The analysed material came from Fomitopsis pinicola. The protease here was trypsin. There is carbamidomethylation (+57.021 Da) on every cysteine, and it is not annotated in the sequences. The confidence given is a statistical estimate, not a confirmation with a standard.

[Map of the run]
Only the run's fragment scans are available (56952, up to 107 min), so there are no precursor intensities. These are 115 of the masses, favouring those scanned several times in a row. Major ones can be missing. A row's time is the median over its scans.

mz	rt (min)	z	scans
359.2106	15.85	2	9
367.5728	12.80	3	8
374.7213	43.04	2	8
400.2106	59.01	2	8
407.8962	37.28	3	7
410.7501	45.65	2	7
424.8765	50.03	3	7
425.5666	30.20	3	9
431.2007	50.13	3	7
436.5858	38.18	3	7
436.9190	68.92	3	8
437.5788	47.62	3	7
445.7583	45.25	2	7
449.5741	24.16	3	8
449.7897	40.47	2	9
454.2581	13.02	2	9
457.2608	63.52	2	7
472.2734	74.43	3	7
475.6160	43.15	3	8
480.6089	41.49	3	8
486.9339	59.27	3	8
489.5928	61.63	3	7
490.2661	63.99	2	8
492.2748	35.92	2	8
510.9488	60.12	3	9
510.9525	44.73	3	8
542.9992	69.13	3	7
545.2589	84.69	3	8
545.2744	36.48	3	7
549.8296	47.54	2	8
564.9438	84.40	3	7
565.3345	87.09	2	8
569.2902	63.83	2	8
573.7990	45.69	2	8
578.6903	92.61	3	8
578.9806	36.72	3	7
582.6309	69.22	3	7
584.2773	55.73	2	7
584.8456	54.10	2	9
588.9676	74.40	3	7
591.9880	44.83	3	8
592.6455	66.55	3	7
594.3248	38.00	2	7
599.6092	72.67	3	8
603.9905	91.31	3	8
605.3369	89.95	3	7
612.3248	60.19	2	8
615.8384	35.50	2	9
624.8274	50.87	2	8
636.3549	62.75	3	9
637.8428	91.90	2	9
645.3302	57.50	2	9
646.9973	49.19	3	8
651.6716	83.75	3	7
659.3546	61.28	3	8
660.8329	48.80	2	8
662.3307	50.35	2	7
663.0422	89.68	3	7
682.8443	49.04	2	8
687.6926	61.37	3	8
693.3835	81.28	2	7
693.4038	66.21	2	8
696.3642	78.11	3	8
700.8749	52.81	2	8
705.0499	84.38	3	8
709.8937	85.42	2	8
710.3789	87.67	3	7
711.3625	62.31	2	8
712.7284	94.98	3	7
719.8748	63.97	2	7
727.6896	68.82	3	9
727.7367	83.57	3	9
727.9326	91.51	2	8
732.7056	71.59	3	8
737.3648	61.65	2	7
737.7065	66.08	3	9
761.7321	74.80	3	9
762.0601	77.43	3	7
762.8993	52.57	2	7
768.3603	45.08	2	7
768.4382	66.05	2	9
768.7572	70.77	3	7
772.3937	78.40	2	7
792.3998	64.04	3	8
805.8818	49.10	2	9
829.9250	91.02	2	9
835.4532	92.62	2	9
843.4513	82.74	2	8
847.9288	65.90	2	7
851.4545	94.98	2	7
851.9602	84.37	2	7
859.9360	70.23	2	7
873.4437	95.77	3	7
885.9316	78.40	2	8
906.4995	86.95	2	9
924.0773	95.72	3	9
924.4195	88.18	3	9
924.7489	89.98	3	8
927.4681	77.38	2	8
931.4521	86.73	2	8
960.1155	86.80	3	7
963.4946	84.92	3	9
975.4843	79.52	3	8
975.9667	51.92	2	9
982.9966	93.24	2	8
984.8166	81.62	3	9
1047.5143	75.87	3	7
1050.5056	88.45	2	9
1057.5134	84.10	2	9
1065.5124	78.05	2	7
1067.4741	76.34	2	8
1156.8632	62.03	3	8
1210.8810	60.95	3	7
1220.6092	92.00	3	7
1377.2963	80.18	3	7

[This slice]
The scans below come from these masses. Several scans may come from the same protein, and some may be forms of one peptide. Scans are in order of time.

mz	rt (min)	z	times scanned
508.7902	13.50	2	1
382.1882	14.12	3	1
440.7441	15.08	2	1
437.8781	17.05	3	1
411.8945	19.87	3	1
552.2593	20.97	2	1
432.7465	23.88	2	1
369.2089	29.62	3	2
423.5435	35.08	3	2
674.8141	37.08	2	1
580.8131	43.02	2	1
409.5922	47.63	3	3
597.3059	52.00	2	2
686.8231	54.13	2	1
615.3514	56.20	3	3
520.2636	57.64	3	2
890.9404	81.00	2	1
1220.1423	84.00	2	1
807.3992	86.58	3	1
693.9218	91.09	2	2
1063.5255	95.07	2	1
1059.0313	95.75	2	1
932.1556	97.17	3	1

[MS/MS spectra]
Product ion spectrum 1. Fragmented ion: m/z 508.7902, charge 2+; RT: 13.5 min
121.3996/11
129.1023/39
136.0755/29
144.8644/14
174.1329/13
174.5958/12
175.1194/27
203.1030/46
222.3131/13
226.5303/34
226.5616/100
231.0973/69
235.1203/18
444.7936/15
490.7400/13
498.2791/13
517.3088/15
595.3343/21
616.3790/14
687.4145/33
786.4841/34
Annotation: 231.0973 b2, 203.1030 a2, 129.1023 y1-H2O, 786.4841 y7, 687.4145 y6, 517.3088 y4, 616.3790 y5
ID: TEVAVVDRK
Probability: 99%
Other candidates: -
From: Arp2/3 complex 34 kDa subunit (FOMPIDRAFT_162548, S8DLP8, Fomitopsis schrenkii)

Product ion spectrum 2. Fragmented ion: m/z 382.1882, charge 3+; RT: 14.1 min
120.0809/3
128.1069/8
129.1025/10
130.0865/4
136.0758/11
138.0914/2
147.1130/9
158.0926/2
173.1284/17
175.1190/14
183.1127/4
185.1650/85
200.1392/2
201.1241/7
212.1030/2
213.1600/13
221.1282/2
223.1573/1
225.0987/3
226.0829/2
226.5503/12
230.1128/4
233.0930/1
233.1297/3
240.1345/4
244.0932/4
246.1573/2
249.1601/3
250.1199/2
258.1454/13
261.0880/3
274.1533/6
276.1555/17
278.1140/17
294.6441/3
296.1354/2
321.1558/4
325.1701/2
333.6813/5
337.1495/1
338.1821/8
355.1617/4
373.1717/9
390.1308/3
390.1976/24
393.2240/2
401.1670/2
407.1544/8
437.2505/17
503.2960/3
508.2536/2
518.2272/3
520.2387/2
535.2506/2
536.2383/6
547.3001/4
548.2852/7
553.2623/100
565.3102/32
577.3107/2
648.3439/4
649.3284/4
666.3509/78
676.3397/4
Annotation: 175.1190 y1, 120.0809 imm. F, 225.0987 b2, 393.2240 y3, 296.1354 b3, 158.0926 y1-NH3, 246.1573 y2, 508.2536 y4
ID: SHAVNQDFAR
Probability: 90%
Other candidates: -
From: Nucleoporin Nup186/Nup192/Nup205 (FOMPIDRAFT_1019944, S8EYE5, Fomitopsis schrenkii)

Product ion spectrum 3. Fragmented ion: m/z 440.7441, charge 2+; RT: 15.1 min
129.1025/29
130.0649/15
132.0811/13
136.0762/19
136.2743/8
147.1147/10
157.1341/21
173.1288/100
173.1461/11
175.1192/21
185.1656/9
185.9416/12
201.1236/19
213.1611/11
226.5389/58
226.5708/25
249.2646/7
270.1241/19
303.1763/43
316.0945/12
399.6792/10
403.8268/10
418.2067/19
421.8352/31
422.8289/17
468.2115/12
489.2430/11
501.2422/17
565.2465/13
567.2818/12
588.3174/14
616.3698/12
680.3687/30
Annotation: 173.1288 a2, 680.3687 y6, 129.1025 y1-H2O, 201.1236 b2, 567.2818 y5, 468.2115 y4, 616.3698 y6-CH4SO, 147.1147 y1
ID: TVIVM[Oxidation]SSK
Probability: 98%
Other candidates: -
From: LAG1-DNAbind-domain-containing protein (FOMPIDRAFT_136788, S8FV28, Fomitopsis schrenkii)

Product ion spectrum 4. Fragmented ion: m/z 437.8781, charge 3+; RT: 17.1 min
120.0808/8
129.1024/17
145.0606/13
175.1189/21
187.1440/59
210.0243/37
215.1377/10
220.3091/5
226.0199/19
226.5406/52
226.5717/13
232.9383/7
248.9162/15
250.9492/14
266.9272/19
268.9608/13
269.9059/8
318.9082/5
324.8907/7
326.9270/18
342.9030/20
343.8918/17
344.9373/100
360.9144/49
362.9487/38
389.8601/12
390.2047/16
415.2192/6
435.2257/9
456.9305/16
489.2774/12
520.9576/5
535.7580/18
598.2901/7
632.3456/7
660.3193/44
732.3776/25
Annotation: 732.3776 y6, 175.1189 y1, 535.7580 y9++, 390.2047 y3, 145.0606 b2, 489.2774 y4, 389.8601 y10+++, 435.2257 y7++
ID: GSPNSHGWVNTR
Probability: 90%
Other candidates: -
From: NodB homology domain-containing protein (FOMPIDRAFT_137494, S8E794, Fomitopsis schrenkii)

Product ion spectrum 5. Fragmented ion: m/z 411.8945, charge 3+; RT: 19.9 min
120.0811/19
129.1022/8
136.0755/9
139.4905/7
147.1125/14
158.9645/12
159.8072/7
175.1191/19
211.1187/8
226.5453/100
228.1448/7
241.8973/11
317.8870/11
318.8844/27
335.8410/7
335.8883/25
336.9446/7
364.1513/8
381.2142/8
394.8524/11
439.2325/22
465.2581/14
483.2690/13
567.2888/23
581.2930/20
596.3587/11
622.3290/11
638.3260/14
Annotation: 567.2888 y4, 439.2325 y3, 175.1191 y1, 465.2581 b5-H2O, 638.3260 y5, 483.2690 b5, 596.3587 b6, 136.0755 imm. Y, 211.1187 b2-NH3, 228.1448 b2
ID: ARPGTLAQYTR
Probability: 99%
Other candidates: -
From: NAD-binding protein (FOMPIDRAFT_144313, S8EYB8, Fomitopsis schrenkii)

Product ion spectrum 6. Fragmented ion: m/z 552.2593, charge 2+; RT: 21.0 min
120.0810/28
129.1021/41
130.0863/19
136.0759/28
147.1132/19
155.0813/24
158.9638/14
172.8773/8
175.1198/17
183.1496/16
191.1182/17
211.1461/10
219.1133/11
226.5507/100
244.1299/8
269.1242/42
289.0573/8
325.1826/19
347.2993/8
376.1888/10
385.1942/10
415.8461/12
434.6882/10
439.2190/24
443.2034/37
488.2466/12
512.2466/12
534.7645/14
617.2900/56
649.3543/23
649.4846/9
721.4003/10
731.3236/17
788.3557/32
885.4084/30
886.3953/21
Annotation: 617.2900 y5, 269.1242 internal PGN, 443.2034 y8++, 788.3557 y7, 885.4084 y8, 120.0810 imm. F, 175.1198 y1, 191.1182 a2, 219.1133 b2
ID: FAPGNPETDR
Probability: 99%
Other candidates: -
From: Nucleoporin Nup186/Nup192/Nup205 (FOMPIDRAFT_1019944, S8EYE5, Fomitopsis schrenkii)

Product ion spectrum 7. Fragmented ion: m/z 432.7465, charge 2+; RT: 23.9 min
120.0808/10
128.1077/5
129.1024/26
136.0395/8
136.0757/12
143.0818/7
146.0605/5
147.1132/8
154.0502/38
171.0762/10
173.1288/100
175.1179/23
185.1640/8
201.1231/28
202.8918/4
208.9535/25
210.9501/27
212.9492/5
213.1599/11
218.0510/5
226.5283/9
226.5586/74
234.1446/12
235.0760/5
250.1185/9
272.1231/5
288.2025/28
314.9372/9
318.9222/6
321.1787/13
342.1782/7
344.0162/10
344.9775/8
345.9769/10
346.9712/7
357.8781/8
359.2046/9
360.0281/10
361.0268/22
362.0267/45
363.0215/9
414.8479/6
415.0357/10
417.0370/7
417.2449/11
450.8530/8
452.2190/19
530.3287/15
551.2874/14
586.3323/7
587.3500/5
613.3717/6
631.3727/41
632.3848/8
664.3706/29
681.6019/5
Compared with scan 3, this peptide measures about 16.00 Da lighter. The peaks in common include scan 3's b2 and y1. Shifted by that mass: that scan's y4 to 452.2190, y5 to 551.2874, y6 to 664.3706.
Annotation: 173.1288 a2, 664.3706 y6, 201.1231 b2, 129.1024 y1-H2O, 452.2190 y4, 551.2874 y5, 321.1787 y3, 234.1446 y2, 147.1132 y1
ID: TVIVMSSK
Probability: 99%
Other candidates: -
From: LAG1-DNAbind-domain-containing protein (FOMPIDRAFT_136788, S8FV28, Fomitopsis schrenkii)

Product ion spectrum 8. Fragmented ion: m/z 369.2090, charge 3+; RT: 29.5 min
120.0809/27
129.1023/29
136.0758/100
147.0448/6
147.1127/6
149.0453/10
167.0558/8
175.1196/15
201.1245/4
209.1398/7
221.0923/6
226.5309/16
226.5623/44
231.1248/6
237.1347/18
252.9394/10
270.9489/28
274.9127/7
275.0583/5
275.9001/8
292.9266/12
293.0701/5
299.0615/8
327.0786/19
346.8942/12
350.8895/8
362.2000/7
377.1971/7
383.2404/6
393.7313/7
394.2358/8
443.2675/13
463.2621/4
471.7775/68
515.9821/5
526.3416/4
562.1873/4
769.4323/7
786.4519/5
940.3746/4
Annotation: 136.0758 imm. Y, 471.7775 y8++, 175.1196 y1, 443.2675 y7++, 769.4323 y6-NH3, 393.7313 y6++, 221.0923 b2, 786.4519 y6, 526.3416 y4-NH3, 463.2621 y8-NH3++
ID: YGVNEVLRR
Probability: 98%
Other candidates: -
From: Arp2/3 complex 34 kDa subunit (FOMPIDRAFT_162548, S8DLP8, Fomitopsis schrenkii)

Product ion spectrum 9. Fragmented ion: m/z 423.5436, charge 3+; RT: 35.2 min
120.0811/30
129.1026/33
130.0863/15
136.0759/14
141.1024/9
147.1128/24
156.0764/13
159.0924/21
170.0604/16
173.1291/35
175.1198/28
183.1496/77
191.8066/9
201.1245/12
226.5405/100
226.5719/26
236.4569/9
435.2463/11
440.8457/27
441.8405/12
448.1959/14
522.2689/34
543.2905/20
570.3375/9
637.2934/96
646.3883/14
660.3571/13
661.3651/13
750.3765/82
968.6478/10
Annotation: -
ID: unknown

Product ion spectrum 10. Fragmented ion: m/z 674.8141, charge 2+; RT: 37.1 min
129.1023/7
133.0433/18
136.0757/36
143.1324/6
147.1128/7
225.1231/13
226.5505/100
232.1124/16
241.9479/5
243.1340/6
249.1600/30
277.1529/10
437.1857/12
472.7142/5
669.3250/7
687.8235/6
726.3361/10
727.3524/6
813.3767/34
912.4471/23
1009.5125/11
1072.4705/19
Annotation: 136.0757 imm. Y, 813.3767 y8, 249.1600 a2, 912.4471 y9, 1072.4705 y10, 133.0433 imm. C(cam), 437.1857 b3, 726.3361 y7, 277.1529 b2, 129.1023 y1-H2O, 669.3250 y6, 147.1128 y1
ID: YLCVSGSNSSFK
Probability: 99%
Other candidates: -
From: LAG1-DNAbind-domain-containing protein (FOMPIDRAFT_136788, S8FV28, Fomitopsis schrenkii)

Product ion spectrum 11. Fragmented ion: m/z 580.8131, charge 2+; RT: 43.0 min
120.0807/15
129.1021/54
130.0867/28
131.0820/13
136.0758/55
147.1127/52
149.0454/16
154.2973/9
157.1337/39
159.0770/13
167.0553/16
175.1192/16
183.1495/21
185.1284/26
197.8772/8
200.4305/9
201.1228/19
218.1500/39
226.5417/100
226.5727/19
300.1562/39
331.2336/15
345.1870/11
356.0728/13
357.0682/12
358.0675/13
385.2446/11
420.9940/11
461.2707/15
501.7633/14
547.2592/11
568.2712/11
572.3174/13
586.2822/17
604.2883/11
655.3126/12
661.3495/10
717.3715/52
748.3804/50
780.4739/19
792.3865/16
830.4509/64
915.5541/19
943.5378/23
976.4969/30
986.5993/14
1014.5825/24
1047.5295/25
Annotation: 129.1021 y1-H2O, 147.1127 y1, 748.3804 y7, 300.1562 b3, 157.1337 a2, 976.4969 y9, 130.0867 y1-NH3, 185.1284 b2, 1047.5295 y10, 461.2707 y4, 661.3495 y6
ID: IADISAELNSK
Probability: 99%
Other candidates: -
From: Nucleoporin Nup186/Nup192/Nup205 (FOMPIDRAFT_1019944, S8EYE5, Fomitopsis schrenkii)

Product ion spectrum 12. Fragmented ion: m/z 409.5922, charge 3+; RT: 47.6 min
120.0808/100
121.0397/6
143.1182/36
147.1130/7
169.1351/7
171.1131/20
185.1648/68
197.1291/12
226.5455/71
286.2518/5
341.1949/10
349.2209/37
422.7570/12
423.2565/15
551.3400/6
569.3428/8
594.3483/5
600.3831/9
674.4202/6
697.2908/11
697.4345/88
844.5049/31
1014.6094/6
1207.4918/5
Annotation: 120.0808 imm. F, 697.4345 y6, 185.1648 a2, 349.2209 y6++, 143.1182 internal IG-CO, 844.5049 y7, 171.1131 internal IG, 422.7570 y7++, 341.1949 internal PSR, 600.3831 y5, 147.1130 y1, 1014.6094 y9
ID: VIGIFPSRPIK
Probability: 99%
Other candidates: -
From: LAG1-DNAbind-domain-containing protein (FOMPIDRAFT_136788, S8FV28, Fomitopsis schrenkii)

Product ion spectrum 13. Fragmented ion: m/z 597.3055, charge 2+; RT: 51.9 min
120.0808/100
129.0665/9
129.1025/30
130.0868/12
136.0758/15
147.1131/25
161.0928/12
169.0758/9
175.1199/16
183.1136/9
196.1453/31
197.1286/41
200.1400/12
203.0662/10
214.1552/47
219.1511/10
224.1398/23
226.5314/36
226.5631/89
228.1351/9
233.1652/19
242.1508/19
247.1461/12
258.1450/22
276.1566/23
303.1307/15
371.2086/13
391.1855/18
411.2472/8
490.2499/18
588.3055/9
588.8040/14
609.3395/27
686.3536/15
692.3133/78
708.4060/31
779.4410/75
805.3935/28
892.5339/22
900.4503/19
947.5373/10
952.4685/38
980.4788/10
Annotation: 120.0808 imm. F, 692.3133 y6, 214.1552 a2, 952.4685 y8, 129.1025 y1-H2O, 805.3935 y7, 147.1131 y1, 224.1398 b2-H2O, 276.1566 y2, 258.1450 y2-H2O, 242.1508 b2, 900.4503 b8-H2O, 391.1855 y3, 490.2499 y4, 686.3536 b6-H2O, 588.8040 precursor-NH3++, 371.2086 b3-H2O, 130.0868 y1-NH3, 203.0662 internal SD, 588.3055 precursor-H2O++
ID: QLFISDVDEK
Probability: 99%
Other candidates: -
From: LAG1-DNAbind-domain-containing protein (FOMPIDRAFT_136788, S8FV28, Fomitopsis schrenkii)
Apparently also in the isolation window: TSNIAVSAYLR, 2+, precursor 597.83. Ions: 175.1199 y1, 303.1307 b3, 609.3395 y5, 708.4060 y6, 779.4410 y7, 892.5339 y8

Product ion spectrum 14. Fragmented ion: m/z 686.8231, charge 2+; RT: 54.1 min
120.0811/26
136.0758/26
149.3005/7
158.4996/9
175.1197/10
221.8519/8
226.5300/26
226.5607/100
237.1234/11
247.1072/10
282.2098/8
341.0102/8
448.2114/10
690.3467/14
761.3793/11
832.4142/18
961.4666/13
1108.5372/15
Annotation: 136.0758 imm. Y, 120.0811 imm. F, 832.4142 y8, 1108.5372 y10, 690.3467 y6, 961.4666 y9, 761.3793 y7, 237.1234 a2, 175.1197 y1, 448.2114 y4, 247.1072 b2-H2O
ID: YTFEAAELGESR
Probability: 99%
Other candidates: -
From: Nucleoporin Nup186/Nup192/Nup205 (FOMPIDRAFT_1019944, S8EYE5, Fomitopsis schrenkii)

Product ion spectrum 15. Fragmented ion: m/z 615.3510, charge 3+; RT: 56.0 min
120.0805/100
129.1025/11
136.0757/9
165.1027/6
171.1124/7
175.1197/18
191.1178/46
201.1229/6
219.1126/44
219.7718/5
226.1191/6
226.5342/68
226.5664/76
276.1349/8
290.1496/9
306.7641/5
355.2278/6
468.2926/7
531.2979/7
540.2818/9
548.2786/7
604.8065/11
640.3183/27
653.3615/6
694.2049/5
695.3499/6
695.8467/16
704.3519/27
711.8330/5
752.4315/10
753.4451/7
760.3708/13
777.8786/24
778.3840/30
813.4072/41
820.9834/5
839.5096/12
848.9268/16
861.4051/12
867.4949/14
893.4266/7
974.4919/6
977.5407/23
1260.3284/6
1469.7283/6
Annotation: 977.5407 y8, 175.1197 y1, 867.4949 b8, 839.5096 a8, 752.4315 y6, 136.0757 imm. Y, 540.2818 y4, 468.2926 b4, 355.2278 b6++, 653.3615 y5
ID: RLPTIQSAPQVLYTTR
Probability: 90%
Other candidates: -
From: Arp2/3 complex 34 kDa subunit (FOMPIDRAFT_162548, S8DLP8, Fomitopsis schrenkii)

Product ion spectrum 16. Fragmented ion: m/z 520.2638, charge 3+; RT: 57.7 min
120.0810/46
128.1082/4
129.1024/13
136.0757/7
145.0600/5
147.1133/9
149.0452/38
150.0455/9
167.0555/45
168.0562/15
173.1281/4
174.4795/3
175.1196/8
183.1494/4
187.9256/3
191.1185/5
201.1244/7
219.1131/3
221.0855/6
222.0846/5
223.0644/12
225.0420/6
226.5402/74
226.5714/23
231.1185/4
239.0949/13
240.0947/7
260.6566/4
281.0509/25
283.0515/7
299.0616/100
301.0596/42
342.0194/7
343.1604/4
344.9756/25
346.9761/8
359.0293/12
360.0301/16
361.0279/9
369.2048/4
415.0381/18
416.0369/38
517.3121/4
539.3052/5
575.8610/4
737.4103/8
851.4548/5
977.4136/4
Annotation: 120.0810 imm. F, 737.4103 y6, 175.1196 y1, 851.4548 y7, 191.1185 a2, 539.3052 y4, 369.2048 y6++, 219.1131 b2
ID: FANDLFNPTNIHR
Probability: 90%
Other candidates: -
From: uS12 prolyl 3,4-dihydroxylase (FOMPIDRAFT_1028520, S8FQY9, Fomitopsis schrenkii)

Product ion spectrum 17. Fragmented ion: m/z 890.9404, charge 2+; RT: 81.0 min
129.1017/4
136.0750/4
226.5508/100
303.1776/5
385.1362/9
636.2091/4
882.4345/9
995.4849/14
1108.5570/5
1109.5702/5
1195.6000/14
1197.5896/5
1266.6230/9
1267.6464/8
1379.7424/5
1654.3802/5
Annotation: 995.4849 y8, 1195.6000 y10, 385.1362 b4-NH3, 882.4345 precursor-NH3++, 1266.6230 y11, 1109.5702 y9 isotope, 1108.5570 y9, 1379.7424 y12, 303.1776 y2
ID: QTGDLASLSFLTDEQR
Probability: 90%
Other candidates: -
From: uS12 prolyl 3,4-dihydroxylase (FOMPIDRAFT_1028520, S8FQY9, Fomitopsis schrenkii)

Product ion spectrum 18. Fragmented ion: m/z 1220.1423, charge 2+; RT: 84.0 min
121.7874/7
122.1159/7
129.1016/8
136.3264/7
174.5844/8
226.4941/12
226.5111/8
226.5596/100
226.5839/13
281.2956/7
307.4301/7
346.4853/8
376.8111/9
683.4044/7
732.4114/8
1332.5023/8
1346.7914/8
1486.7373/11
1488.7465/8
Annotation: 1486.7373 y14, 732.4114 y7, 129.1016 y1-H2O
ID: VVISISGEPAPQEGTIEWTGALGK
Probability: 60%
Other candidates: -
From: LAG1-DNAbind-domain-containing protein (FOMPIDRAFT_136788, S8FV28, Fomitopsis schrenkii), if the peptide is right

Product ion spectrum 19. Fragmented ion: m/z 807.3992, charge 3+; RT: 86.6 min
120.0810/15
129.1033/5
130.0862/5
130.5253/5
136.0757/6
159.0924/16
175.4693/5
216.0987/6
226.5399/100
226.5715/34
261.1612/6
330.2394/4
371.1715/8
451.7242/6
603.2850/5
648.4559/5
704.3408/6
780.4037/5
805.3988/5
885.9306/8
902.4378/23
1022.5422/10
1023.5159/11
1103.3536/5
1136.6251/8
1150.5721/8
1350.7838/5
Annotation: 902.4378 y8, 159.0924 imm. W, 120.0810 imm. F, 1150.5721 y10, 371.1715 b3-H2O, 885.9306 y16++, 451.7242 y8++, 805.3988 y7
ID: TTWFIPGHSLETFPEEMAAVR via the M+1 peak
Probability: 60%
Other candidates: -
From: NodB homology domain-containing protein (FOMPIDRAFT_137494, S8E794, Fomitopsis schrenkii), if the peptide is right

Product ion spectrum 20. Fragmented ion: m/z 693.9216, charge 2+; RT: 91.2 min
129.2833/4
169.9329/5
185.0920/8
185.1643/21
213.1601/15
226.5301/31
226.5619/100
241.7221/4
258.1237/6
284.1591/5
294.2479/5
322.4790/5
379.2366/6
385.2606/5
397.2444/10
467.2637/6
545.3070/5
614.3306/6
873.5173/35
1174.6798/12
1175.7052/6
Annotation: 873.5173 y8, 185.1643 a2, 213.1601 b2, 1174.6798 y11, 397.2444 b4-H2O, 467.2637 internal PNLAA, 614.3306 internal PNLAAF
ID: VITTVPNLAAFLK
Probability: 60%
Other candidates: -
From: Nucleoporin Nup186/Nup192/Nup205 (FOMPIDRAFT_1019944, S8EYE5, Fomitopsis schrenkii), if the peptide is right

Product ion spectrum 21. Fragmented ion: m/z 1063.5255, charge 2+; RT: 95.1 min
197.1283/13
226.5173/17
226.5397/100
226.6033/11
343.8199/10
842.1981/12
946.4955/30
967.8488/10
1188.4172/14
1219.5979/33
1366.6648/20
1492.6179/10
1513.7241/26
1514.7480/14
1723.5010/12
Annotation: 1219.5979 y11, 946.4955 y8, 1513.7241 y13, 1366.6648 y12
ID: TDPVTVFFGSEPSPYVEVR
Probability: 60%
Other candidates: -
From: LAG1-DNAbind-domain-containing protein (FOMPIDRAFT_136788, S8FV28, Fomitopsis schrenkii), if the peptide is right

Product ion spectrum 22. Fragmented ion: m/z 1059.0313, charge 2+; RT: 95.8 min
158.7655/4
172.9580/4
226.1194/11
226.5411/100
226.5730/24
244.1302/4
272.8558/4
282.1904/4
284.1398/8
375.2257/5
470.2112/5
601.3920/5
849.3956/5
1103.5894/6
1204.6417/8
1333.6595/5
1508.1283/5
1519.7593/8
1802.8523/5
Annotation: 226.1194 b3-H2O, 1519.7593 y14, 1204.6417 y12, 1103.5894 y11, 601.3920 y5, 375.2257 y3, 1333.6595 y13, 244.1302 b3
ID: GSVAPWWETSADGTALLLDK
Probability: 90%
Other candidates: -
From: NodB homology domain-containing protein (FOMPIDRAFT_137494, S8E794, Fomitopsis schrenkii)

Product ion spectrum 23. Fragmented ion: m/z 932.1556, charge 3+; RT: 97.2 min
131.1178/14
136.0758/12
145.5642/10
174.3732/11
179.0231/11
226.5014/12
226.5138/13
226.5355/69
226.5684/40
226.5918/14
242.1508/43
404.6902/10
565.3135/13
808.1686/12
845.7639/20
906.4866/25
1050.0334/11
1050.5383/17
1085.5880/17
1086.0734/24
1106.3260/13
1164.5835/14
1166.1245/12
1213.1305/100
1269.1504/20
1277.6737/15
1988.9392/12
Annotation: 1213.1305 y21++, 242.1508 b2, 906.4866 y14++, 1050.5383 y17++ isotope, 1085.5880 y18++, 1164.5835 y20++, 565.3135 y4, 136.0758 imm. Y, 1050.0334 y17++
ID: LQQPSAAATDLQTFIRPYLDQYVR
Probability: 90%
Other candidates: -
From: LAG1-DNAbind-domain-containing protein (FOMPIDRAFT_136788, S8FV28, Fomitopsis schrenkii)

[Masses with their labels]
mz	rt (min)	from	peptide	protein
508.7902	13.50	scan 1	TEVAVVDRK	Arp2/3 complex 34 kDa subunit (S8DLP8)
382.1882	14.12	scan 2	SHAVNQDFAR	Nucleoporin Nup186/Nup192/Nup205 (S8EYE5)
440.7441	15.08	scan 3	TVIVM[Oxidation]SSK	LAG1-DNAbind-domain-containing protein (S8FV28)
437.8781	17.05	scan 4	GSPNSHGWVNTR	NodB homology domain-containing protein (S8E794)
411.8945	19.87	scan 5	ARPGTLAQYTR	NAD-binding protein (S8EYB8)
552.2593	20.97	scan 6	FAPGNPETDR	Nucleoporin Nup186/Nup192/Nup205 (S8EYE5)
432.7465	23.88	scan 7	TVIVMSSK	LAG1-DNAbind-domain-containing protein (S8FV28)
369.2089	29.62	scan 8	YGVNEVLRR	Arp2/3 complex 34 kDa subunit (S8DLP8)
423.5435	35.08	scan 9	no label	-
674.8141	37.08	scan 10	YLCVSGSNSSFK	LAG1-DNAbind-domain-containing protein (S8FV28)
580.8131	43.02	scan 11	IADISAELNSK	Nucleoporin Nup186/Nup192/Nup205 (S8EYE5)
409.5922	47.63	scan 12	VIGIFPSRPIK	LAG1-DNAbind-domain-containing protein (S8FV28)
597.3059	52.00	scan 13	QLFISDVDEK	LAG1-DNAbind-domain-containing protein (S8FV28)
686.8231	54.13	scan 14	YTFEAAELGESR	Nucleoporin Nup186/Nup192/Nup205 (S8EYE5)
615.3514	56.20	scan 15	RLPTIQSAPQVLYTTR	Arp2/3 complex 34 kDa subunit (S8DLP8)
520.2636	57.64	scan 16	FANDLFNPTNIHR	uS12 prolyl 3,4-dihydroxylase (S8FQY9)
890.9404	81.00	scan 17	QTGDLASLSFLTDEQR	uS12 prolyl 3,4-dihydroxylase (S8FQY9)
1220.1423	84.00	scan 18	VVISISGEPAPQEGTIEWTGALGK (uncertain)	LAG1-DNAbind-domain-containing protein (S8FV28), if the peptide is right
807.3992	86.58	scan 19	TTWFIPGHSLETFPEEMAAVR via the M+1 peak (uncertain)	NodB homology domain-containing protein (S8E794), if the peptide is right
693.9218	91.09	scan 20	VITTVPNLAAFLK (uncertain)	Nucleoporin Nup186/Nup192/Nup205 (S8EYE5), if the peptide is right
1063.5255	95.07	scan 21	TDPVTVFFGSEPSPYVEVR (uncertain)	LAG1-DNAbind-domain-containing protein (S8FV28), if the peptide is right
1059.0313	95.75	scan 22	GSVAPWWETSADGTALLLDK	NodB homology domain-containing protein (S8E794)
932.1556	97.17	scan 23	LQQPSAAATDLQTFIRPYLDQYVR	LAG1-DNAbind-domain-containing protein (S8FV28)

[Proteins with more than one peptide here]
- Scans 1, 8 and 15: 3 peptides of Arp2/3 complex 34 kDa subunit (FOMPIDRAFT_162548, S8DLP8, Fomitopsis schrenkii). These scans cover residues 65-73, 193-208 and 289-297 of its 306 residues.
- Scans 2, 6, 11 and 14: 4 peptides of Nucleoporin Nup186/Nup192/Nup205 (FOMPIDRAFT_1019944, S8EYE5, Fomitopsis schrenkii). These scans cover residues 66-75, 131-142, 461-470 and 1936-1946 of its 2108 residues. Scan 20 may belong here too.
- Scans 3, 7, 10, 12, 13 and 23: 5 peptides of LAG1-DNAbind-domain-containing protein (FOMPIDRAFT_136788, S8FV28, Fomitopsis schrenkii). These scans cover residues 200-223, 234-241, 329-338, 360-370 and 410-421 of its 866 residues. Scans 18 and 21 may belong here too.
- Scans 4 and 22: 2 peptides of NodB homology domain-containing protein (FOMPIDRAFT_137494, S8E794, Fomitopsis schrenkii). These scans cover residues 123-142 and 210-221 of its 304 residues. Scan 19 may belong here too.
- Scans 16 and 17: 2 peptides of uS12 prolyl 3,4-dihydroxylase (FOMPIDRAFT_1028520, S8FQY9, Fomitopsis schrenkii). These scans cover residues 43-55 and 105-120 of its 629 residues.